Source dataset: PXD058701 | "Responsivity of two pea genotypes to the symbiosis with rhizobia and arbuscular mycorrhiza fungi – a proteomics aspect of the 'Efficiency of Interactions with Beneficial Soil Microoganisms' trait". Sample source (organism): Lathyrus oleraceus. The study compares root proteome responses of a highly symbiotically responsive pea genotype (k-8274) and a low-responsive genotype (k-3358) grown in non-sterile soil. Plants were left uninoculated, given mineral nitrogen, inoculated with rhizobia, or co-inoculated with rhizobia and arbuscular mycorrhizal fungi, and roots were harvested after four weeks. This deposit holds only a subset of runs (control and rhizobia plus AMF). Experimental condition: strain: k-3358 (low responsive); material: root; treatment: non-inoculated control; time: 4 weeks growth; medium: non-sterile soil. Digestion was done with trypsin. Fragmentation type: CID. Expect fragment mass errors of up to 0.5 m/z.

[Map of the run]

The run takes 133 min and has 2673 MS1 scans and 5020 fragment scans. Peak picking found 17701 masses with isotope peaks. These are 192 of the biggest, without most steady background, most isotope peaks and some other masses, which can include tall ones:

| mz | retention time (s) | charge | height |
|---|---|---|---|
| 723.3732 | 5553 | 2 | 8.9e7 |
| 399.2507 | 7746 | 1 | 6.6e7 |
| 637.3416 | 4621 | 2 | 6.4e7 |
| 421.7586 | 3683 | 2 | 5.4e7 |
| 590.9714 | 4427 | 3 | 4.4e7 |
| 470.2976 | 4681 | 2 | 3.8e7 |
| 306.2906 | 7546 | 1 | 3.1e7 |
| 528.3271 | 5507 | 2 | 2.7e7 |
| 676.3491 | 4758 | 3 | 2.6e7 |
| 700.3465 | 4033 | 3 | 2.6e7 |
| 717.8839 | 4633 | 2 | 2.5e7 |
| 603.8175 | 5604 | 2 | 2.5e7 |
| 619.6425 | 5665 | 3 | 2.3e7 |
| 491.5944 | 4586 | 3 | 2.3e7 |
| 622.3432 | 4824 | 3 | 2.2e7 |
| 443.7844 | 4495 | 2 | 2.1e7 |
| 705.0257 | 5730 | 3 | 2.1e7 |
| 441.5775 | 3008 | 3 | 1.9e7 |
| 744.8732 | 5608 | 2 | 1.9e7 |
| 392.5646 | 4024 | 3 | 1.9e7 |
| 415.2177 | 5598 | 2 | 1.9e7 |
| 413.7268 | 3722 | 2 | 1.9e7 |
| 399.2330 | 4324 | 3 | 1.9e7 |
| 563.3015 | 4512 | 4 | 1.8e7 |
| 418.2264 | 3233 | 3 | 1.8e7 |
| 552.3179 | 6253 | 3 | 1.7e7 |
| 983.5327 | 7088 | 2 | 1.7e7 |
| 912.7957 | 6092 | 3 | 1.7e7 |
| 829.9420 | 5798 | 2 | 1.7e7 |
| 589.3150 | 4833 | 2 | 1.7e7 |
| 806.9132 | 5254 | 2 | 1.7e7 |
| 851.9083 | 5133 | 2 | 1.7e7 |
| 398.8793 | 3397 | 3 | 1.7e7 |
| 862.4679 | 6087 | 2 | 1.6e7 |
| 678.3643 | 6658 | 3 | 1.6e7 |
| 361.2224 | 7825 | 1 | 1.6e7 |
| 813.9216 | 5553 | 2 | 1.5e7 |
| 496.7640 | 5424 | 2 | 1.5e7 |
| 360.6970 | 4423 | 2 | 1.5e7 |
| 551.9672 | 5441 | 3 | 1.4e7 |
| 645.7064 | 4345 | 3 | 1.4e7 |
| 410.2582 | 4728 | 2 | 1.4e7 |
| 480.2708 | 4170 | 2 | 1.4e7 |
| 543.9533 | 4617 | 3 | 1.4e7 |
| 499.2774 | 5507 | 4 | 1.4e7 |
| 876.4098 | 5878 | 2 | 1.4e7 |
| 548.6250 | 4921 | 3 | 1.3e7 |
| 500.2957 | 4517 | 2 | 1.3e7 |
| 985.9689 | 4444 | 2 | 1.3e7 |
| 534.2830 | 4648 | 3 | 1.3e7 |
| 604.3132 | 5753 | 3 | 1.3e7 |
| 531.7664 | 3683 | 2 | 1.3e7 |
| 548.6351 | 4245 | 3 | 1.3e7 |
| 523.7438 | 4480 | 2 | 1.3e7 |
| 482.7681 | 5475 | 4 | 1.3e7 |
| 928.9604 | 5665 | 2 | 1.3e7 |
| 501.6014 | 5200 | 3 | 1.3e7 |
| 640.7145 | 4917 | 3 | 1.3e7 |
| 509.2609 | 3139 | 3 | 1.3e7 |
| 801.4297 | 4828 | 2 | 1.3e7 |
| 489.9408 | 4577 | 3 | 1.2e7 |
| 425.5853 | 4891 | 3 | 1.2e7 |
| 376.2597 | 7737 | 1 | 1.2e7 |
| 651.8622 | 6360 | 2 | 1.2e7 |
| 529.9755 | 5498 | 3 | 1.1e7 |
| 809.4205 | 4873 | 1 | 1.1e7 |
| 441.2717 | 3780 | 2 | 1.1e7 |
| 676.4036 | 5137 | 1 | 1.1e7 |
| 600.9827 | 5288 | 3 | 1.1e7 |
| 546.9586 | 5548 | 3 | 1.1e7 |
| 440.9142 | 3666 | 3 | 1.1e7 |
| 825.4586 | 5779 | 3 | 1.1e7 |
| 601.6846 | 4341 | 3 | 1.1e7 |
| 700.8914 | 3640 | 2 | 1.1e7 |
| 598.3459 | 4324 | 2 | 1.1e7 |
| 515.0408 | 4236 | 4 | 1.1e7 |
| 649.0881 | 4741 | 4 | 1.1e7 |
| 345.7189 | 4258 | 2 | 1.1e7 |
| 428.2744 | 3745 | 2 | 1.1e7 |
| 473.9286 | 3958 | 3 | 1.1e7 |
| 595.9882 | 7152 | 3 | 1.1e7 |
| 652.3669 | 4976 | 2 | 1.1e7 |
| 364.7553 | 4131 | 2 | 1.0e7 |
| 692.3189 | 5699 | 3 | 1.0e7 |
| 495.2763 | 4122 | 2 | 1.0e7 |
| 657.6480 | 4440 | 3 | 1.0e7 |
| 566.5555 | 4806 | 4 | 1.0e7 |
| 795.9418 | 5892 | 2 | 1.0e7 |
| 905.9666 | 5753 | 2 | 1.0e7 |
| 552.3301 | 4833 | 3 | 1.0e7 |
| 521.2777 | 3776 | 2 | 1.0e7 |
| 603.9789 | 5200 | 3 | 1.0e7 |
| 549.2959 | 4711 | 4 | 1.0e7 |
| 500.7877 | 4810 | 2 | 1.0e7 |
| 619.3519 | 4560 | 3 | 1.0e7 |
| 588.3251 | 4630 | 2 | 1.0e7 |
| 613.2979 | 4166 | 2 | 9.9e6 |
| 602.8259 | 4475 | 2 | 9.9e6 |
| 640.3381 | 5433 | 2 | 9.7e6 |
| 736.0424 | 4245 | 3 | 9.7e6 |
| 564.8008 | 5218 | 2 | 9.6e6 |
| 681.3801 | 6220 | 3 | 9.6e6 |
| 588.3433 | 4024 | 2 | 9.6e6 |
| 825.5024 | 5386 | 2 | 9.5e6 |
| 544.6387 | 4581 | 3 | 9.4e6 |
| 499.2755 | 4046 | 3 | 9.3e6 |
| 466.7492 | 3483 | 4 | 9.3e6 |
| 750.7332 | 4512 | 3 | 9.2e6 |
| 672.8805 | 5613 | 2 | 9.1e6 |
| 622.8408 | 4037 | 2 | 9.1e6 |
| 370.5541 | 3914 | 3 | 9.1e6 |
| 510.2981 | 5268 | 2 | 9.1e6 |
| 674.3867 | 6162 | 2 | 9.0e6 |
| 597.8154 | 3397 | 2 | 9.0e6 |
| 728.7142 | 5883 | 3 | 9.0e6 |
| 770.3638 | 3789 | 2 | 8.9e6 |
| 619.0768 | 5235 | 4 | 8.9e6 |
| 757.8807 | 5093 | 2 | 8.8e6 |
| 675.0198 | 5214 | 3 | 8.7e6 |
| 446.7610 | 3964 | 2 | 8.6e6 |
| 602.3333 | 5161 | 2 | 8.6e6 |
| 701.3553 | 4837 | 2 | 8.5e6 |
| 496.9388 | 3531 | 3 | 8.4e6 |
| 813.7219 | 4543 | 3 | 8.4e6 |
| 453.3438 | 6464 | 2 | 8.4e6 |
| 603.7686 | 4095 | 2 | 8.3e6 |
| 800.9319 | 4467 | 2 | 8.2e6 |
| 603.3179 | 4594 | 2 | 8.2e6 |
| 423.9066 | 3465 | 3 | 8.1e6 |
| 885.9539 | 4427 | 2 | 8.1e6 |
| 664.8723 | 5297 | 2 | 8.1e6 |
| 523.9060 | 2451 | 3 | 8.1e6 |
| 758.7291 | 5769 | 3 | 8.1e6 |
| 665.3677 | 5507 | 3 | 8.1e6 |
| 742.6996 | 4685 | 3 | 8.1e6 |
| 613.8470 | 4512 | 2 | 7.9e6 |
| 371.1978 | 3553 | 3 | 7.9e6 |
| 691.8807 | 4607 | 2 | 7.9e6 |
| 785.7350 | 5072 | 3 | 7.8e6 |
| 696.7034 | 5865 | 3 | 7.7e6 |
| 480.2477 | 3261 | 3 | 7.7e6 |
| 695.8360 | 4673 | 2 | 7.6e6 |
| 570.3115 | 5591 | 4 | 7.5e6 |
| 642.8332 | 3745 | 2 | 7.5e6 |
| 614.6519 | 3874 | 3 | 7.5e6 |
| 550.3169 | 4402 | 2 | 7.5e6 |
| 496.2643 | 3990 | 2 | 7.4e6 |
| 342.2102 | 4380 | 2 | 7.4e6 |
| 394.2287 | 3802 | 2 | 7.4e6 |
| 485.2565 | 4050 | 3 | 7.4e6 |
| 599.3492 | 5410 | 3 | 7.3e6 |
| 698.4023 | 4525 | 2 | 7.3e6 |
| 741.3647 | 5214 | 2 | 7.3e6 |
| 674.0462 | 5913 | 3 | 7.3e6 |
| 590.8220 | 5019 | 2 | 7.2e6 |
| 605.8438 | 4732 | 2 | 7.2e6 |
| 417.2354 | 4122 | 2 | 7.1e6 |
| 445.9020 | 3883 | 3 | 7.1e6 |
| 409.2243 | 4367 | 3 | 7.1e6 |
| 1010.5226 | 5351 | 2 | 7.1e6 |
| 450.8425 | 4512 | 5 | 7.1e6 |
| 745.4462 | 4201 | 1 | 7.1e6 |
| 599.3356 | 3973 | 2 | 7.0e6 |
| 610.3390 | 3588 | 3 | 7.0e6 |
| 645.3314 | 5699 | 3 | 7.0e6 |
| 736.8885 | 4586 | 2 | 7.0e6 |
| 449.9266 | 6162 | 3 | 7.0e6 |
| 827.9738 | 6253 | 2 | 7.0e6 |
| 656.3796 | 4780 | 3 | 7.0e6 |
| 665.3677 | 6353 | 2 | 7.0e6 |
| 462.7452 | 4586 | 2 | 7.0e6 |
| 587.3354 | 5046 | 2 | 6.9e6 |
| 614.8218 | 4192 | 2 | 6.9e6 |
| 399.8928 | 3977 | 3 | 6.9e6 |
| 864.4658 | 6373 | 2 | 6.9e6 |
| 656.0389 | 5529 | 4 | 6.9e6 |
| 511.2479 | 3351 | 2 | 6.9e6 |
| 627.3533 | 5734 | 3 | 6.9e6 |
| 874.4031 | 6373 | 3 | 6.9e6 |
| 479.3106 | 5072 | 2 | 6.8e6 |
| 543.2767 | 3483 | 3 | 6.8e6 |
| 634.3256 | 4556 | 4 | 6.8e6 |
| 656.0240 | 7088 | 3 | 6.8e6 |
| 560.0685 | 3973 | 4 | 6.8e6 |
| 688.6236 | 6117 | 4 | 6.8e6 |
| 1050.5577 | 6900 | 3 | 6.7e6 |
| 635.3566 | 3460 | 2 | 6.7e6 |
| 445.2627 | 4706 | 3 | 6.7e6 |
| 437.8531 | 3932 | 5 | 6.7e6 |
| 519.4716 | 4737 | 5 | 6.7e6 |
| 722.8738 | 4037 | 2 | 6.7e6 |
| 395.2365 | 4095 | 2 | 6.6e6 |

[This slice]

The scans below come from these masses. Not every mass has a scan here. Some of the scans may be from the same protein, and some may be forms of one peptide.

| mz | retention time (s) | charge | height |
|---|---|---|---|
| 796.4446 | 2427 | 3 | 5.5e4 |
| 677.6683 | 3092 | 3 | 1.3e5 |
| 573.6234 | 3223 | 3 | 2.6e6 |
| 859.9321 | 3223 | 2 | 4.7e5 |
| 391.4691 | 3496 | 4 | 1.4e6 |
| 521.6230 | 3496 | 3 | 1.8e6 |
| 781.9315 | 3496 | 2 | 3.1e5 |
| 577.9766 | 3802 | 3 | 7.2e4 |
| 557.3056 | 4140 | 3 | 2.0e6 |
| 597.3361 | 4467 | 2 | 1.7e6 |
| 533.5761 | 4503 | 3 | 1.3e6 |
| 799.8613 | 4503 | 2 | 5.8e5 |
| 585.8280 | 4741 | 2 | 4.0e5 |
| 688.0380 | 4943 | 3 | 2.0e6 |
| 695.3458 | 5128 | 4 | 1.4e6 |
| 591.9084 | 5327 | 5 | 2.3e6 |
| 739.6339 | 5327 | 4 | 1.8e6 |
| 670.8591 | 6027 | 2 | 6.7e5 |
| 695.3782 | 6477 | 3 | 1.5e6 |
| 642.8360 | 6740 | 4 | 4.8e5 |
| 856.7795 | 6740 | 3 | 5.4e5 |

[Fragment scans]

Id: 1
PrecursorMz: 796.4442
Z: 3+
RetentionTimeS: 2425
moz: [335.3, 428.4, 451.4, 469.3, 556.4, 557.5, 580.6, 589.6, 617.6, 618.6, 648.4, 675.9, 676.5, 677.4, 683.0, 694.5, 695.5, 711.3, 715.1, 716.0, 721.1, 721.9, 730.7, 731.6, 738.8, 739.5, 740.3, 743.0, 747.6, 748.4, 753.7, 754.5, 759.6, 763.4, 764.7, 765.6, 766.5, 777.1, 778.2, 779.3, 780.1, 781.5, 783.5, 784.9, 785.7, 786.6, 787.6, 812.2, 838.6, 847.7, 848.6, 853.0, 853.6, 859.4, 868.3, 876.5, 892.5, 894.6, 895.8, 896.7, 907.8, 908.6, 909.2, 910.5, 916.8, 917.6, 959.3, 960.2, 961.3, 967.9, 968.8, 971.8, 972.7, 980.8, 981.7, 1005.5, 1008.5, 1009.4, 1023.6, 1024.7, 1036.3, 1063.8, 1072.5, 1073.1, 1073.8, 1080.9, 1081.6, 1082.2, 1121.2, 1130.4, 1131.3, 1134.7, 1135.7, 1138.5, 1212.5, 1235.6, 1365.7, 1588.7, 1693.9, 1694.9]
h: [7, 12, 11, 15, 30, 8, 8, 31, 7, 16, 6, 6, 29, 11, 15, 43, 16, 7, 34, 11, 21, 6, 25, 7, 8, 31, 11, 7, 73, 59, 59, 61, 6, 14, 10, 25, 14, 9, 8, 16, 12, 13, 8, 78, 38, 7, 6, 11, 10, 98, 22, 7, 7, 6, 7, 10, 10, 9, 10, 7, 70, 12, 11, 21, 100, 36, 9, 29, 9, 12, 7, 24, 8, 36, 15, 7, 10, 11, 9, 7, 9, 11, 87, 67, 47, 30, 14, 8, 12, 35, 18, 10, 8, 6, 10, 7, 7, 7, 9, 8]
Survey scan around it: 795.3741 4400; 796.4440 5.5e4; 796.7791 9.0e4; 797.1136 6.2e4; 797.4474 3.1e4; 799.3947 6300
Peak labels:
y16^2	916.8
b15^2	847.7
b19^2	1072.5
b13^2	747.6
y20^3	753.7
y6	694.5
y17^2	980.8
y20^2	1130.4
y13^2	739.5
y19^2	1080.9
b5	556.4
b17^2	960.2
y6-18	676.5
y7	765.6
b8	910.5
y19^3	721.1
b11^2	618.6
y6 13C	695.5
b12^2	683.0
y4	469.3
y7 13C	766.5
b7	781.5
b4	428.4
b20^2 or y20-18^2	1121.2
y6-18 13C	677.4
b19-18^2	1063.8
b14^2	812.2
y4-18	451.4
y8-18	876.5
b8-18	892.5
b16^2	895.8
b15-18^2	838.6
b18^2	1008.5
y9	1023.6
y8	894.6
b15	1693.9
y18-18^2	1036.3
b15 13C	1694.9
b5 13C	557.5
y11-18^2	617.6
y9 13C	1024.7
y15^2	868.3
y9-18	1005.5
b11	1235.6
Peptide: KVAEKPKEPEVEEEAPKPKPK
Confidence in the match: almost certain
Protein: Elongation factor 1-gamma (KIW84_040009, A0A9D4X517)

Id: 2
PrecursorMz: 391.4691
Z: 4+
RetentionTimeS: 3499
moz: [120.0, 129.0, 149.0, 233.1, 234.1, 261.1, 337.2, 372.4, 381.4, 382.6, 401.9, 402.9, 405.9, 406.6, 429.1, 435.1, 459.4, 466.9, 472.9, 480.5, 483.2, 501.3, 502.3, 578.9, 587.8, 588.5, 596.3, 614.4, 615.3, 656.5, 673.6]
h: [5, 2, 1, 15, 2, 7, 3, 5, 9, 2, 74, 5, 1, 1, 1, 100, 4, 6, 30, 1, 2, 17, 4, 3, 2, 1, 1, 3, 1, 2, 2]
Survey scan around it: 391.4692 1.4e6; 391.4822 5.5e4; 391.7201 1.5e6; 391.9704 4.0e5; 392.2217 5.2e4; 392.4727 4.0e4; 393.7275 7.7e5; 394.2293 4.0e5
Peak labels:
y12^3	435.1
y7^2	401.9
y13^3 or b13^3	472.9
b5-17	501.3
a2	233.1
b7^2	381.4
b2	261.1
b7-18^2	372.4
y8^2	459.4
b5-17 13C	502.3
y6^2	337.2
Peptide: FLSGLKDERVEAAK
Confidence in the match: almost certain
Protein: 6-phosphogluconate dehydrogenase, decarboxylating (KIW84_035858, A0A9D4Y793)

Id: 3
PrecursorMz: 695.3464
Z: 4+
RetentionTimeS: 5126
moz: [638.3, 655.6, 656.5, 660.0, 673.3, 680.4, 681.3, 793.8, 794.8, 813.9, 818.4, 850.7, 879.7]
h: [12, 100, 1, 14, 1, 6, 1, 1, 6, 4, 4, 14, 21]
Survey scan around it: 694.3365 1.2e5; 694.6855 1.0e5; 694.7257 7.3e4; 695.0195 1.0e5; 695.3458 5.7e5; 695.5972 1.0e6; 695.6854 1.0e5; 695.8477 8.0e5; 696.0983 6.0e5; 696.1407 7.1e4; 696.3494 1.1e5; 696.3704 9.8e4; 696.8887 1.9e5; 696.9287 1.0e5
Peak labels: -
Peptide: unknown

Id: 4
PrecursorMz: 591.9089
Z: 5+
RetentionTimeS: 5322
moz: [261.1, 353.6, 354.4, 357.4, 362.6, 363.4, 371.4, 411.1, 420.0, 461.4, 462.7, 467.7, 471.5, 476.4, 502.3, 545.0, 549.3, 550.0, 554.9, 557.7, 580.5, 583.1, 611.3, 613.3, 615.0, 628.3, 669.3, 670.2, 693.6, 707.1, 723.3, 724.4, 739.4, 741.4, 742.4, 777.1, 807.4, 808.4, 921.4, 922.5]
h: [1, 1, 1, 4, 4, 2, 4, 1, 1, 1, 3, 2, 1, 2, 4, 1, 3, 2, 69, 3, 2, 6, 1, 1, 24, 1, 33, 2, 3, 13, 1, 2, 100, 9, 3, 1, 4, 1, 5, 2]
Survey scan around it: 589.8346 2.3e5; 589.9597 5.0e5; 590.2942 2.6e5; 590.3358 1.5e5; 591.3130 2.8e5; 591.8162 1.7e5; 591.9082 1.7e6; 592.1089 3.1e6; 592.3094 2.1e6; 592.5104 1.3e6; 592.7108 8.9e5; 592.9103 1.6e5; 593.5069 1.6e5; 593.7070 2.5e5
Peak labels:
y19^3	739.4
y17^3	669.3
y16^3	615.0
y18^3	707.1
b7	741.4
y16^2	921.4
b7^2	371.4
b10^2	557.7
b7 13C	742.4
y12^2	693.6
b7-17	724.4
Peptide: AKQEGNLPLYGFHDPEAFVNSIQKPR
Confidence in the match: highly likely
Protein: 6-phosphogluconate dehydrogenase, decarboxylating (KIW84_035858, A0A9D4Y793)

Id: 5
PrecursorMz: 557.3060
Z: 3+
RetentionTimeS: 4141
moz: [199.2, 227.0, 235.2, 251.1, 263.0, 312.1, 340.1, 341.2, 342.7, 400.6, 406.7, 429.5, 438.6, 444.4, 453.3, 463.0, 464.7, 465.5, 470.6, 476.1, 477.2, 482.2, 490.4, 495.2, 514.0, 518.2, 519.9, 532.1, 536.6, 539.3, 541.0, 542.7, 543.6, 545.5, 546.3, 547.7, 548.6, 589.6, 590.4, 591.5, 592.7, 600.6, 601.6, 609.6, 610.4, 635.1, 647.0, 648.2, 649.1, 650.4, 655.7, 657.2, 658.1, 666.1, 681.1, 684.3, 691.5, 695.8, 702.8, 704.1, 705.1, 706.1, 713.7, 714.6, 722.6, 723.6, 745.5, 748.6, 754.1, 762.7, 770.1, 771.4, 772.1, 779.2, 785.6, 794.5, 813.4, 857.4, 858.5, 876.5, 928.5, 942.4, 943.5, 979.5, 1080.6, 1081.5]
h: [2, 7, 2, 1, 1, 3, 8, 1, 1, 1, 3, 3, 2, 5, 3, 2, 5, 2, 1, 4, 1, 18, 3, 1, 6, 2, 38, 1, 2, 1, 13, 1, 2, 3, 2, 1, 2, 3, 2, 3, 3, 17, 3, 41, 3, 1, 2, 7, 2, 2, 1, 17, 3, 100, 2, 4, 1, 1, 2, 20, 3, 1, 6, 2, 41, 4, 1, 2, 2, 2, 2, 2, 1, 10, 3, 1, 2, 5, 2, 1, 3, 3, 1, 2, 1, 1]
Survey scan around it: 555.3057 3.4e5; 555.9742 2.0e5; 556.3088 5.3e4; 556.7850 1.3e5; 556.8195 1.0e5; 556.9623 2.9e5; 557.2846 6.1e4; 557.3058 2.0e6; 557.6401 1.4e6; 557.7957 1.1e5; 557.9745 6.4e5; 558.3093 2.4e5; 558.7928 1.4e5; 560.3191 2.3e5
Peak labels:
y12^2	666.1
y11^2	609.6
y13^2	722.6
y14^3	519.9
y13^3	482.2
y11-18^2	600.6
y12-18^2 or y12-17^2	657.2
y10^2	541.0
y14^2	779.2
b3	340.1
b2	227.0
y9^2	490.4
b4	453.3
b14^2	762.7
Peptide: [+42.0106]-ALILHTGQGNKNAYK
Confidence in the match: almost certain
Protein: Elongation factor 1-gamma (KIW84_040009, A0A9D4X517)

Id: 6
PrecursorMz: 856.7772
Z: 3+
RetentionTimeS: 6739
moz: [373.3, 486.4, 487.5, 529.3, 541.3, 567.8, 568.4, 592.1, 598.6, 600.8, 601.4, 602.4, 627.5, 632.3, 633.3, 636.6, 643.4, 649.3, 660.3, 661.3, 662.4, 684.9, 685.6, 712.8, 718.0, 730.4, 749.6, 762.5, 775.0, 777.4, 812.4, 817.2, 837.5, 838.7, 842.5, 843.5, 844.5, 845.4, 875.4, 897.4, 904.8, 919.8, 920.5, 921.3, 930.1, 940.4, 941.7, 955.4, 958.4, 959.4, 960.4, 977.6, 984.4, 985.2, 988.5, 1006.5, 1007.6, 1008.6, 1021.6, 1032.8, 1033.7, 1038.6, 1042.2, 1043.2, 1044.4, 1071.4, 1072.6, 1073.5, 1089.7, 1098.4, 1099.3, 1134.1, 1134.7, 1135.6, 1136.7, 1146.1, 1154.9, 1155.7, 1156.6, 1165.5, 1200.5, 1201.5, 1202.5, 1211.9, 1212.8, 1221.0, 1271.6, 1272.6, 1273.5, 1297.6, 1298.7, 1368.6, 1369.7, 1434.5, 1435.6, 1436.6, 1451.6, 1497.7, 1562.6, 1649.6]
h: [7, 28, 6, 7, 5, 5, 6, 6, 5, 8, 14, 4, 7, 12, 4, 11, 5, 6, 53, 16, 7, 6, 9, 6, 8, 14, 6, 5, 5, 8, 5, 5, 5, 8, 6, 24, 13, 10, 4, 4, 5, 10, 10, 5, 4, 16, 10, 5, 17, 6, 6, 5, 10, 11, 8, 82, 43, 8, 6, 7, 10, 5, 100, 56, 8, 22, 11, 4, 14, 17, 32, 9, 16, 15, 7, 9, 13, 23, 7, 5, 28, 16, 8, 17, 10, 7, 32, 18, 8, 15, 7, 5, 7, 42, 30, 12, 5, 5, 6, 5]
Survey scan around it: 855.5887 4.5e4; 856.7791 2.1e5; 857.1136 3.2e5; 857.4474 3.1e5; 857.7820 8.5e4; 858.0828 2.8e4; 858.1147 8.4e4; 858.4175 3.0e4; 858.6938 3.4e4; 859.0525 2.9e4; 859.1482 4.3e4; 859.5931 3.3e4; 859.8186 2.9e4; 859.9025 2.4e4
Peak labels:
b19^2	1042.2
y8	1006.5
b6	660.3
y8 13C	1007.6
b14	1434.5
b13	1271.6
b14 13C	1435.6
y4	486.4
b12	1200.5
y7	843.5
b11	1071.4
b13 13C	1272.6
b20^2	1098.4
b22^2	1211.9
b10	958.4
b10-18	940.4
b6 13C	661.3
b12 13C	1201.5
y9	1134.7
y10	1297.6
y6	730.4
b20-18^2	1089.7
y5	601.4
y7 13C	844.5
b21^2	1154.9
a6	632.3
b13^2	636.6
b11 13C	1072.6
b18^2	984.4
b17^2	919.8
b21-18^2	1146.1
b12^2	600.8
y8-18	988.5
b5	529.3
y3	373.3
y10 13C	1298.7
y12^2	749.6
b15	1562.6
b10 13C	959.4
y11^2	684.9
y4 13C	487.5
y10^2	649.3
y12	1497.7
y9^2	567.8
y5 13C	602.4
Peptide: RGPSMMPGGSIEAYKYIEDILLK
Confidence in the match: almost certain
Protein: 6-phosphogluconate dehydrogenase, decarboxylating (KIW84_035858, A0A9D4Y793)

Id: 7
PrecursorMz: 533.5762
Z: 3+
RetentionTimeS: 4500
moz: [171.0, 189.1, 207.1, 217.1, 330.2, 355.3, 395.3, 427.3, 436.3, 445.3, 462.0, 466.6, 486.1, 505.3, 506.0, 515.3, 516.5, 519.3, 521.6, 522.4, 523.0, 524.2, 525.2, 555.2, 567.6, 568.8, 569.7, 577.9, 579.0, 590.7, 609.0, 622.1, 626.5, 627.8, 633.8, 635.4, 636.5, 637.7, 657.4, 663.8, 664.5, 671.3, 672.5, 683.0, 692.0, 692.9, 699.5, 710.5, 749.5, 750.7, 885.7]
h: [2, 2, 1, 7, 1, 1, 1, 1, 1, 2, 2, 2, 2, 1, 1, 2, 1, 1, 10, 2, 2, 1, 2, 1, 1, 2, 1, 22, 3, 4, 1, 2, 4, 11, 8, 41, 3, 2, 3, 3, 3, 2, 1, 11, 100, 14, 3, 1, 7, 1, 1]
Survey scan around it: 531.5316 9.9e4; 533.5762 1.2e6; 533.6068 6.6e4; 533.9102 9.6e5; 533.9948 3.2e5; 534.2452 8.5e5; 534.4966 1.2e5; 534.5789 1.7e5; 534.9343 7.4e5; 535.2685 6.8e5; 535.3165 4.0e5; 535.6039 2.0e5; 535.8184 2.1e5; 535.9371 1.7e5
Peak labels:
y11^2	692.0
y10^2	635.4
y9^2	577.9
y11-18^2	683.0
b2	217.1
y12^2	749.5
y10-18^2	626.5
y9-18^2	568.8
Peptide: TDIDGSYHTEWFK
Confidence in the match: almost certain
Protein: 6-phosphogluconate dehydrogenase, decarboxylating (KIW84_035858, A0A9D4Y793)

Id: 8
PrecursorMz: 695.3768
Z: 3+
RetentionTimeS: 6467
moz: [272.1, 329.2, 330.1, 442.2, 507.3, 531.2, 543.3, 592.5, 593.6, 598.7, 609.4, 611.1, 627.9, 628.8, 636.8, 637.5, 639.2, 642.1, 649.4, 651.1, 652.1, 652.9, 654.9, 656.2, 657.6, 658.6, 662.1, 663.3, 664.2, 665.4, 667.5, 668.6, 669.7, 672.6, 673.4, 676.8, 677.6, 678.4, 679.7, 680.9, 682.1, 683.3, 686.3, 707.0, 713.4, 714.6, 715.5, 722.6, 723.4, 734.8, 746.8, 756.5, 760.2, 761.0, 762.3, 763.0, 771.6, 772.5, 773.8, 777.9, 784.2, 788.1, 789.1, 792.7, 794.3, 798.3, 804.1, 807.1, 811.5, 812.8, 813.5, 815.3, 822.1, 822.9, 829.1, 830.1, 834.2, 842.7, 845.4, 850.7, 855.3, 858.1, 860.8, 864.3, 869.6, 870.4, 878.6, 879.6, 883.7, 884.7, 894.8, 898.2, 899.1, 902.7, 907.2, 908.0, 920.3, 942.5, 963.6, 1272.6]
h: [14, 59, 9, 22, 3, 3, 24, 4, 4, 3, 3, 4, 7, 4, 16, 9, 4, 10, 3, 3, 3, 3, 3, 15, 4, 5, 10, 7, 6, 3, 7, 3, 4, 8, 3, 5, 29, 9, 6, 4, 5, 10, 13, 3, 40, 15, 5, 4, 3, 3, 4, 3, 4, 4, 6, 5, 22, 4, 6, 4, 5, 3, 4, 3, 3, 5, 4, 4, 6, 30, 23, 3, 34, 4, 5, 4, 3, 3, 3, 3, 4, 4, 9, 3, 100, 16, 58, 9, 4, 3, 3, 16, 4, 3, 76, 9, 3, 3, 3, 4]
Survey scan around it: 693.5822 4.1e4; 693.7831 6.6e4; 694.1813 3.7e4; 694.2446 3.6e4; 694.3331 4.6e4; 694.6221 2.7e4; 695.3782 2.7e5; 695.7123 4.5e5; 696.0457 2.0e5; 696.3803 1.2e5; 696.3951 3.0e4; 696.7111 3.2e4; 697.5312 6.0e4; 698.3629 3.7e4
Peak labels:
b18-18^2	869.6
b19^2	907.2
y3	329.2
b18^2	878.6
y7	713.4
b17^2	822.1
b14-18^2	677.6
y5	543.3
b16^2	771.6
y4	442.2
b13^2	636.8
y18^2 or b19-18^2	898.2
y7 13C	714.6
y6 or y13^2	656.2
y2	272.1
b14^2	686.3
b13	1272.6
y19^2	963.6
Peptide: SAMQAGIDKLADAVGLTLGPR
Confidence in the match: almost certain
Protein: RuBisCO large subunit-binding protein subunit alpha, chloroplastic (P08926)

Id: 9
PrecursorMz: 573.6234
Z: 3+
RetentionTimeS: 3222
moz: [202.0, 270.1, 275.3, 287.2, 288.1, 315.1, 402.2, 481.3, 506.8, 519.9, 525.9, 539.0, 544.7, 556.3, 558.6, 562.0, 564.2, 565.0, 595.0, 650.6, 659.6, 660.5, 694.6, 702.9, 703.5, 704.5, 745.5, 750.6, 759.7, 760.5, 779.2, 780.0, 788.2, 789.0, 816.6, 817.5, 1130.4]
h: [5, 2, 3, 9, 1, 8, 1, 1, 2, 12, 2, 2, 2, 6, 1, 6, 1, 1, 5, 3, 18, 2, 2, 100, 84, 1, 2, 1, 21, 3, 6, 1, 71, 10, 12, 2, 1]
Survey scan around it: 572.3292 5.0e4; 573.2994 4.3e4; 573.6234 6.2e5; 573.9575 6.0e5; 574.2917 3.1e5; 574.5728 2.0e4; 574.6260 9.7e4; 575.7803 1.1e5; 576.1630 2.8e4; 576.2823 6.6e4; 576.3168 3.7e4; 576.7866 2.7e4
Peak labels:
y12^2	702.9
y14^2	788.2
y13^2	759.7
y11^2	659.6
y14-18^3	519.9
y15^2	816.6
a4	287.2
b4	315.1
b3	202.0
y10^2	595.0
y2	275.3
y14^3	525.9
Peptide: SGGLSENLTDQQVDKK
Confidence in the match: almost certain
Protein: 6-phosphogluconate dehydrogenase, decarboxylating (KIW84_035858, A0A9D4Y793)

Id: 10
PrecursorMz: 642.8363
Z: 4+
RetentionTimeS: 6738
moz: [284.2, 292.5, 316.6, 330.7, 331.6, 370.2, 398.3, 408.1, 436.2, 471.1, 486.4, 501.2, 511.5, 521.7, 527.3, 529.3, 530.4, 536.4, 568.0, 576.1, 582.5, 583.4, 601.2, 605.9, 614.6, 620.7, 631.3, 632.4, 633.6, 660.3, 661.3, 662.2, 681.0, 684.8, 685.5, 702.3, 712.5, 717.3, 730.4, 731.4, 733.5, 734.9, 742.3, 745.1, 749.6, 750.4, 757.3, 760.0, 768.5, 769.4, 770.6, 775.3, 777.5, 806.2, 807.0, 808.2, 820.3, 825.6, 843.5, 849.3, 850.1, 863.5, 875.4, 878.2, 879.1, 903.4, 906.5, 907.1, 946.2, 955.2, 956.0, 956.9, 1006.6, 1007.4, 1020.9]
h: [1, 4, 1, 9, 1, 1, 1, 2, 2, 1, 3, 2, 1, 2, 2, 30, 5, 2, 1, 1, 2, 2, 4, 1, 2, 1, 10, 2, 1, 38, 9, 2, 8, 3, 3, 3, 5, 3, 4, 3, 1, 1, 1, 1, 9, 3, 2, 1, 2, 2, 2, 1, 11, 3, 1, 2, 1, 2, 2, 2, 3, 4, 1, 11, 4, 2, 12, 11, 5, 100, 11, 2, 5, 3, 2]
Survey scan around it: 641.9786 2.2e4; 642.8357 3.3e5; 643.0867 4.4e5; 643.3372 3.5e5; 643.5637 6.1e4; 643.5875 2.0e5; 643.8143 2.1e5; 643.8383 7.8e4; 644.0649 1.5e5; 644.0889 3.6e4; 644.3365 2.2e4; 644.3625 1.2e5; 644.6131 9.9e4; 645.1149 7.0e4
The same neutral mass as scan 6, in a different charge state and at about the same time. The peaks in common include scan 6's b5, b6, y4, y6, y8, y11^2 and y12^2.
Peak labels:
y17^2	955.2
b6	660.3
b5	529.3
y16^2	906.5
y15^2	878.2
y17-18^3 or y17-17^3	631.3
b6 13C	661.3
y12^2	749.6
b6^2	330.7
y18^3	681.0
b5 13C	530.4
y8	1006.6
b16^2	863.5
y6	730.4
y13^2	806.2
y4	486.4
y8 13C	1007.4
y11^2	684.8
b11-18^2	527.3
b11^2	536.4
Peptide: RGPSMMPGGSIEAYKYIEDILLK
Confidence in the match: almost certain
Protein: 6-phosphogluconate dehydrogenase, decarboxylating (KIW84_035858, A0A9D4Y793)

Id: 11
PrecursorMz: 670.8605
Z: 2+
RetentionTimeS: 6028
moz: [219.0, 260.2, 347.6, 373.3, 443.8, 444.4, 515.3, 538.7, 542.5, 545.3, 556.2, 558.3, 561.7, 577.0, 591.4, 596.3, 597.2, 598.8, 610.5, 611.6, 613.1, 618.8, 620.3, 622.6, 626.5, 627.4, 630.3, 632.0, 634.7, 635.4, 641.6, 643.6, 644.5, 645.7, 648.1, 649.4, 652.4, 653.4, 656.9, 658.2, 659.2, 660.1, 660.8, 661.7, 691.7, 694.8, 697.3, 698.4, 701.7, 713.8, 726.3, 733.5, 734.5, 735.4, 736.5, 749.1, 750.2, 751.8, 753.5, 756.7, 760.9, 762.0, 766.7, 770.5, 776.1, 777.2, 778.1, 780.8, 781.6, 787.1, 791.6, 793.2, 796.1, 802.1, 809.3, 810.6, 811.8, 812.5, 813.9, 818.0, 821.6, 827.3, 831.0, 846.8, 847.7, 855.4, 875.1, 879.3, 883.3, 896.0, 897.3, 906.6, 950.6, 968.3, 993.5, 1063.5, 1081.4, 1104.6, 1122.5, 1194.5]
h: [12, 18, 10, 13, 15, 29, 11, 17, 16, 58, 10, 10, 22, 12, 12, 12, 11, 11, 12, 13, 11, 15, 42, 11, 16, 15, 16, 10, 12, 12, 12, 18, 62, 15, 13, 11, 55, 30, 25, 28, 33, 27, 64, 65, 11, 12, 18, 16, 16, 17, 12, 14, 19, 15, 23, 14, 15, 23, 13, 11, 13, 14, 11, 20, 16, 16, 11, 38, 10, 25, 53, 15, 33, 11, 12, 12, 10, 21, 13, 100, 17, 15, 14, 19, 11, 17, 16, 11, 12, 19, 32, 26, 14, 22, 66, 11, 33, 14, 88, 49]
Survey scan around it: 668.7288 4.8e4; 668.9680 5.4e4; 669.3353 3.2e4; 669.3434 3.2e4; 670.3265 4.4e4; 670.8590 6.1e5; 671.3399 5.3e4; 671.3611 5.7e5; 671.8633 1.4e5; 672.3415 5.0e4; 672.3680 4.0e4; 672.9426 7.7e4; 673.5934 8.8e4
Peak labels:
y10	1122.5
y9	993.5
p-18^2	661.7
y6	644.5
y5	545.3
y7	791.6
b11	1194.5
b7	796.1
b10	1081.4
b8	897.3
y4	444.4
y8	906.6
b9	968.3
b6	697.3
y2	260.2
y6 13C	645.7
y3	373.3
b2	219.0
y11^2	635.4
b10-18	1063.5
b8-18	879.3
Peptide: AFESDFVTAIIK
Confidence in the match: almost certain
Protein: Peroxidase (KIW84_021659, A0A9D5B5N2)

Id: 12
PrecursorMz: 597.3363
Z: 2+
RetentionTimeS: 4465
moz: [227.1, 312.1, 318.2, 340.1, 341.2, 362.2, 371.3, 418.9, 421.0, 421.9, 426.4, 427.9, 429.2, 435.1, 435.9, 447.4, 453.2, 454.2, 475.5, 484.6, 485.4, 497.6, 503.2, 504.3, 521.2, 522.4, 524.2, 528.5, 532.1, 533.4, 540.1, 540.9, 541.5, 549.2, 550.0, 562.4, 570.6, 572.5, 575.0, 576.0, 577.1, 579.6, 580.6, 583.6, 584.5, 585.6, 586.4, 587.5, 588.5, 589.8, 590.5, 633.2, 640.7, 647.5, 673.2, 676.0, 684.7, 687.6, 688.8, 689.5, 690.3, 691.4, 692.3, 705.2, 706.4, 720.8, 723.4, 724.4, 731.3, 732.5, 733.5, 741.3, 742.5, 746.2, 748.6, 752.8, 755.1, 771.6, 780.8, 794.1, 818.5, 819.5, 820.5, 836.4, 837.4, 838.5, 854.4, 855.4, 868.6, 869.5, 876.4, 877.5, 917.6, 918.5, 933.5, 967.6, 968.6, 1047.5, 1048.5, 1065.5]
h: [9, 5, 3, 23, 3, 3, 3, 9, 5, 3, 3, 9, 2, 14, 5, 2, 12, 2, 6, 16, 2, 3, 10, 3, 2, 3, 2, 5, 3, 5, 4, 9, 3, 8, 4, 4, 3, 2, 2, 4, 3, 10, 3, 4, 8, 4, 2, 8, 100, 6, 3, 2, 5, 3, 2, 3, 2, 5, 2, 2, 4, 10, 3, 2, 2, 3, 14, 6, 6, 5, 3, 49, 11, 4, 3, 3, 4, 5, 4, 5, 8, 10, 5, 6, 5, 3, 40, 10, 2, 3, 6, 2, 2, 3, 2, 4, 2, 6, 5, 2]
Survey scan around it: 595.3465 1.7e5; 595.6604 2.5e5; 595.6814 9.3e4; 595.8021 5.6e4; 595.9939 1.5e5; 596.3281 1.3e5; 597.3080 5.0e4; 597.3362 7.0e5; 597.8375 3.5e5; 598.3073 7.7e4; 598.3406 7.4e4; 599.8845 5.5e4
Against scan 5, this peptide measures about 476.24 Da lighter. Recurring here: scan 5's b2, b3 and b4. Shifted by that mass, divided by the ion's charge: that scan's y12^2 to 427.9 (y8^2 here), y13^2 to 484.6 (y9^2 here), y14^2 to 540.9 (y10^2 here).
Peak labels:
p-18^2	588.5
y7	741.3
y8	854.4
b3	340.1
y9^2	484.6
y7-18	723.4
b4	453.2
y7 13C	742.5
y8 13C	855.4
y5	503.2
b6	691.4
y10^2	540.9
y8-18^2	418.9
b2	227.1
y8^2	427.9
b8	876.4
y8-18	836.4
b10	1047.5
y7-18 13C	724.4
a3	312.1
y9	967.6
y3	318.2
b6 13C	692.3
y5 13C	504.3
b9	933.5
b8 13C	877.5
y9 13C	968.6
y4-17	429.2
b4 13C	454.2
Peptide: [+42.0106]-ALILHTGQGNK
Confidence in the match: almost certain
Protein: Elongation factor 1-gamma (KIW84_040009, A0A9D4X517)

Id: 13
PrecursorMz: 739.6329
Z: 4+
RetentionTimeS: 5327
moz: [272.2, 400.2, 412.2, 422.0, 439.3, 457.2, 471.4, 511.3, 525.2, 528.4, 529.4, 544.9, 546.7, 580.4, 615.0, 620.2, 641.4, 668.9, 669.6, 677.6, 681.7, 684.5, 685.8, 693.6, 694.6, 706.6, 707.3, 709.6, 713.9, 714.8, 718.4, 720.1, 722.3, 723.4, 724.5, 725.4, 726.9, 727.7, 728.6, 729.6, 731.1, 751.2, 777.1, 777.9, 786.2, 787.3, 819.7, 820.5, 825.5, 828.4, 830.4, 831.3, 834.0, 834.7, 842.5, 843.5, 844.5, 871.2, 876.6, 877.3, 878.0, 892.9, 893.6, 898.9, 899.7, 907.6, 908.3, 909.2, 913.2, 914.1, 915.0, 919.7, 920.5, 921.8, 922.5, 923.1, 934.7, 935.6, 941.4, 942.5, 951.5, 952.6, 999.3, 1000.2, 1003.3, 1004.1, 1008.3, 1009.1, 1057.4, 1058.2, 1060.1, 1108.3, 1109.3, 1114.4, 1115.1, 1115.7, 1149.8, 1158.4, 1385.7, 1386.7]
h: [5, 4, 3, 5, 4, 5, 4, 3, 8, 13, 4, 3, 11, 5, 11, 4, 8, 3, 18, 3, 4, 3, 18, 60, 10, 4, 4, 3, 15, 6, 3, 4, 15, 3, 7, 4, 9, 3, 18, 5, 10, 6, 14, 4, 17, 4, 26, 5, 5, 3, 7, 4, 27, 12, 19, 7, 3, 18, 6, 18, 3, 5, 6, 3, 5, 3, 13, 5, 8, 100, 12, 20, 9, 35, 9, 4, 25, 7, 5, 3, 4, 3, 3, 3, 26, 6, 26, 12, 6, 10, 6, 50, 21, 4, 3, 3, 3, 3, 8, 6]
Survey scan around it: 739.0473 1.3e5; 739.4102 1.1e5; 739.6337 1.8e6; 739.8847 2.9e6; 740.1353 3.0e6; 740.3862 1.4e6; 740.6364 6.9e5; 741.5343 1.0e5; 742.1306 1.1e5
Same neutral mass as scan 4, at another charge and at about the same time. Recurring here: that scan's y12^2, y16^2 and y16^3.
Peak labels:
y12^2	693.6
y19^2	1108.3
y16^2	921.8
y22^3	834.0
b18^2	1008.3
y14^2	819.7
y17^2	1003.3
b17^2	934.7
y24^3	919.7
y7	842.5
y6 or b13^2	728.6
b14^2	786.2
b14-18^2 or y20^3	777.1
y4	528.4
b15^2	834.7
y16^3	615.0
y14^3	546.7
y5	641.4
y12	1385.7
y7 13C	843.5
y12 13C	1386.7
y15^2	892.9
y8	941.4
b4	457.2
y2	272.2
y3	400.2
y4 13C	529.4
b4-18	439.3
b9	951.5
y8 13C	942.5
b9 13C	952.6
Peptide: AKQEGNLPLYGFHDPEAFVNSIQKPR
Confidence in the match: almost certain
Protein: 6-phosphogluconate dehydrogenase, decarboxylating (KIW84_035858, A0A9D4Y793)

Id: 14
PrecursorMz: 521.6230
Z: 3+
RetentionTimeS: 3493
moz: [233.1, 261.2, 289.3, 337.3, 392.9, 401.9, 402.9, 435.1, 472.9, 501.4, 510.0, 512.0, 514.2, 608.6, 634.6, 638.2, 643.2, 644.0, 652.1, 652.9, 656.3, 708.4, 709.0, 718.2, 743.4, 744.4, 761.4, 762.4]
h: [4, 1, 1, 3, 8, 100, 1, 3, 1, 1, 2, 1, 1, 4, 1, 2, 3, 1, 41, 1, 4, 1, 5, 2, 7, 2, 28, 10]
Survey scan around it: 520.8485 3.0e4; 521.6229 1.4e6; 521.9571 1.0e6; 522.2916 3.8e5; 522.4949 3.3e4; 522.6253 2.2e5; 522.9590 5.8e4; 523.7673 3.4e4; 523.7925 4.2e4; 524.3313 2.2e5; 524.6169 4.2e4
Same neutral mass as scan 2, in a different charge state and at about the same time. The peaks in common include scan 2's y6^2, y7^2 and y12^3.
Peak labels:
y7^2	401.9
y12^2	652.1
b7	761.4
b7 13C	762.4
y7-18^2	392.9
b7-18	743.4
y11^2	608.6
y6-17	656.3
a2	233.1
y6^2	337.3
y12^3	435.1
Peptide: FLSGLKDERVEAAK
Confidence in the match: almost certain
Protein: 6-phosphogluconate dehydrogenase, decarboxylating (KIW84_035858, A0A9D4Y793)

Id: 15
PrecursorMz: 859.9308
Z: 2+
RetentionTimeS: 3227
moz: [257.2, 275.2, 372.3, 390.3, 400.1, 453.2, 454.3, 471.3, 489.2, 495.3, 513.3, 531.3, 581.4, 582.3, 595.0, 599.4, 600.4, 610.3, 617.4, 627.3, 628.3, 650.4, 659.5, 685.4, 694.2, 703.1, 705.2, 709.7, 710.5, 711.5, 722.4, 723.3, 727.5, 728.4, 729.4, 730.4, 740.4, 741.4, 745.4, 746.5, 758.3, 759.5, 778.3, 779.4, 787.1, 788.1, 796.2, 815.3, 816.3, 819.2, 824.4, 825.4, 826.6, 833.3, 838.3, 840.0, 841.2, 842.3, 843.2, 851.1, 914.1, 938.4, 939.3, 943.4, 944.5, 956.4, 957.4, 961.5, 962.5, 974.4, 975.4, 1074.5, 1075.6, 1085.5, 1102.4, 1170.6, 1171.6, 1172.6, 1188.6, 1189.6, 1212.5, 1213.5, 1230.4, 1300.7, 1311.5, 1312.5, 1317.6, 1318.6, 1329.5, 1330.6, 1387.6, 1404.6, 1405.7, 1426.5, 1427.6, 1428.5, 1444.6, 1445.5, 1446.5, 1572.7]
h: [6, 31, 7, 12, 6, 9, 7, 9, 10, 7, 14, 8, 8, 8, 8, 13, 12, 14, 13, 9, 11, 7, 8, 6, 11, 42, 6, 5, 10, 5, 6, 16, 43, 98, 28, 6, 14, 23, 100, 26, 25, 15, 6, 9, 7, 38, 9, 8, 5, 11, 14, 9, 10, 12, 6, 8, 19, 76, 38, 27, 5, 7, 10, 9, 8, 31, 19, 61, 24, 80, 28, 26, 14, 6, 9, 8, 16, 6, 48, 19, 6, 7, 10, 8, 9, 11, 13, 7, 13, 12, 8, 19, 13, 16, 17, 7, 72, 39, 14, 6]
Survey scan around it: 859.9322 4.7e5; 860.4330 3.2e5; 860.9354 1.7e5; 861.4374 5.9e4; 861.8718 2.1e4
The same neutral mass as scan 9, in a different charge state and at about the same time. The peaks in common include that scan's y2, y10^2, y11^2, y12^2 and y14^2.
Peak labels:
y6	745.4
b10	974.4
b14	1444.6
y8	961.5
y10	1188.6
y12^2	703.1
b14 13C	1445.5
y14^2	788.1
b10-18	956.4
y2	275.2
b10 13C	975.4
p-18^2	851.1
y6 13C	746.5
y9	1074.5
b8	758.3
y8 13C	962.5
b8-17	741.4
y10 13C	1189.6
y12	1404.6
b14-17	1427.6
b14-18	1426.5
y10-17	1171.6
b6-18	513.3
y9 13C	1075.6
b8-18	740.4
y5-18	599.4
y5	617.4
y12 13C	1405.7
b13	1329.5
y11	1317.6
b13 13C	1330.6
y3	390.3
b7-17	628.3
b13-17	1312.5
b12	1230.4
y4	489.2
b13-18	1311.5
y4-18	471.3
b11	1102.4
y8-18	943.4
b7-18	627.3
y10^2	595.0
y12-17	1387.6
y11-17	1300.7
y10-18	1170.6
b6	531.3
y11^2	659.5
y3-18	372.3
b14-17 13C	1428.5
y11-18^2	650.4
b12-17	1213.5
y11 13C	1318.6
b11-17	1085.5
b15	1572.7
b12-18	1212.5
y10-17 13C	1172.6
y2-18	257.2
Peptide: SGGLSENLTDQQVDKK
Confidence in the match: almost certain
Protein: 6-phosphogluconate dehydrogenase, decarboxylating (KIW84_035858, A0A9D4Y793)

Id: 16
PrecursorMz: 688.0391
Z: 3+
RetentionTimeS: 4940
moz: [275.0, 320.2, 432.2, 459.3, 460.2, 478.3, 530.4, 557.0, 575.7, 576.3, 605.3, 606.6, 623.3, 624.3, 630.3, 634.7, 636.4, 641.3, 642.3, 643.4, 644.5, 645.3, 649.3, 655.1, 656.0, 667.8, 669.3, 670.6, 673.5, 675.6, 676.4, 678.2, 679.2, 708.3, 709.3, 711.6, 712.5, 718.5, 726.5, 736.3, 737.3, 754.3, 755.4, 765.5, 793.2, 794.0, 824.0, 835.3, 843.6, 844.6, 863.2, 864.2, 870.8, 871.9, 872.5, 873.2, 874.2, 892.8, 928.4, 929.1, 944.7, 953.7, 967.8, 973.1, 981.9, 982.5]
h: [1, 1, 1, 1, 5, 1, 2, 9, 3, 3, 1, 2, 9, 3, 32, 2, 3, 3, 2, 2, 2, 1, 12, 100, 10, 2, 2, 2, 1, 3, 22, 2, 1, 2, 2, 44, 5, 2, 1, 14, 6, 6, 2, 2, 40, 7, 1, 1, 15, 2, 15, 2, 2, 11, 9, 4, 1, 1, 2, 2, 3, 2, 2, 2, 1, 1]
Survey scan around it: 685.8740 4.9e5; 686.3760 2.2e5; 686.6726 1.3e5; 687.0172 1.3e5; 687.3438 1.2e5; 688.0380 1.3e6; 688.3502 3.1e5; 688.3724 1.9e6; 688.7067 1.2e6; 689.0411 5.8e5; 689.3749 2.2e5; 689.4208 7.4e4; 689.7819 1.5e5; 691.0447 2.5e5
Peak labels:
y13^2 or y19^3	655.1
y14^2	711.6
y15^2	793.2
b12-18^2 or y18-18^3	630.3
y17-18^2	863.2
y16^2	843.6
b7-18	736.3
y17^2 or b18-18^2	871.9
b6-18	623.3
b7-18 13C	737.3
b7	754.3
b5-18	460.2
b6	641.3
b6-18 13C	624.3
b7 13C	755.4
y6	643.4
y18^2	953.7
b6 13C	642.3
Peptide: VGYGTYLPPAEEAAIAGVKR
Confidence in the match: almost certain
Protein: Elongation factor 1-gamma (KIW84_040009, A0A9D4X517)

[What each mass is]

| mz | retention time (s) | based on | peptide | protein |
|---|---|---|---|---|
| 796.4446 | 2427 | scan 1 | KVAEKPKEPEVEEEAPKPKPK | Elongation factor 1-gamma (A0A9D4X517) |
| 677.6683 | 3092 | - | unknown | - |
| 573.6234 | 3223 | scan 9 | SGGLSENLTDQQVDKK | 6-phosphogluconate dehydrogenase, decarboxylating (A0A9D4Y793) |
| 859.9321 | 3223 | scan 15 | SGGLSENLTDQQVDKK | 6-phosphogluconate dehydrogenase, decarboxylating (A0A9D4Y793) |
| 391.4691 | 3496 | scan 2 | FLSGLKDERVEAAK | 6-phosphogluconate dehydrogenase, decarboxylating (A0A9D4Y793) |
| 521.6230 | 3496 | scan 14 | FLSGLKDERVEAAK | 6-phosphogluconate dehydrogenase, decarboxylating (A0A9D4Y793) |
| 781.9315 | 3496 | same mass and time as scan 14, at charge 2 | FLSGLKDERVEAAK | 6-phosphogluconate dehydrogenase, decarboxylating (A0A9D4Y793) |
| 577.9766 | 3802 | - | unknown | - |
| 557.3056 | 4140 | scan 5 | [+42.0106]-ALILHTGQGNKNAYK | Elongation factor 1-gamma (A0A9D4X517) |
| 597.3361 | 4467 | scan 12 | [+42.0106]-ALILHTGQGNK | Elongation factor 1-gamma (A0A9D4X517) |
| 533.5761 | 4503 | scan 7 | TDIDGSYHTEWFK | 6-phosphogluconate dehydrogenase, decarboxylating (A0A9D4Y793) |
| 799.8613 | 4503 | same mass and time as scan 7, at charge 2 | TDIDGSYHTEWFK | 6-phosphogluconate dehydrogenase, decarboxylating (A0A9D4Y793) |
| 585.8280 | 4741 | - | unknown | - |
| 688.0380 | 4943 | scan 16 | VGYGTYLPPAEEAAIAGVKR | Elongation factor 1-gamma (A0A9D4X517) |
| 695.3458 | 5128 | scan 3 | unknown | - |
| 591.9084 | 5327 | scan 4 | AKQEGNLPLYGFHDPEAFVNSIQKPR | 6-phosphogluconate dehydrogenase, decarboxylating (A0A9D4Y793) |
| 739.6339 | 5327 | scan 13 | AKQEGNLPLYGFHDPEAFVNSIQKPR | 6-phosphogluconate dehydrogenase, decarboxylating (A0A9D4Y793) |
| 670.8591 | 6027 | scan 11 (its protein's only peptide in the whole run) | AFESDFVTAIIK | Peroxidase (A0A9D5B5N2) (rests on one peptide) |
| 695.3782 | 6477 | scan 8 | SAMQAGIDKLADAVGLTLGPR | RuBisCO large subunit-binding protein subunit alpha, chloroplastic (P08926) |
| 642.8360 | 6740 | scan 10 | RGPSMMPGGSIEAYKYIEDILLK | 6-phosphogluconate dehydrogenase, decarboxylating (A0A9D4Y793) |
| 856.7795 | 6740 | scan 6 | RGPSMMPGGSIEAYKYIEDILLK | 6-phosphogluconate dehydrogenase, decarboxylating (A0A9D4Y793) |

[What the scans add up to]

- Scans 1, 5, 12 and 16: 4 peptides of Elongation factor 1-gamma (KIW84_040009, A0A9D4X517). These scans cover residues 2-16, 117-136 and 234-254 of its 413 residues.
- Scans 2, 4, 6, 7, 9, 10, 13, 14 and 15: 5 peptides of 6-phosphogluconate dehydrogenase, decarboxylating (KIW84_035858, A0A9D4Y793). These scans cover residues 48-73, 141-163, 294-307, 311-326 and 467-479 of its 486 residues.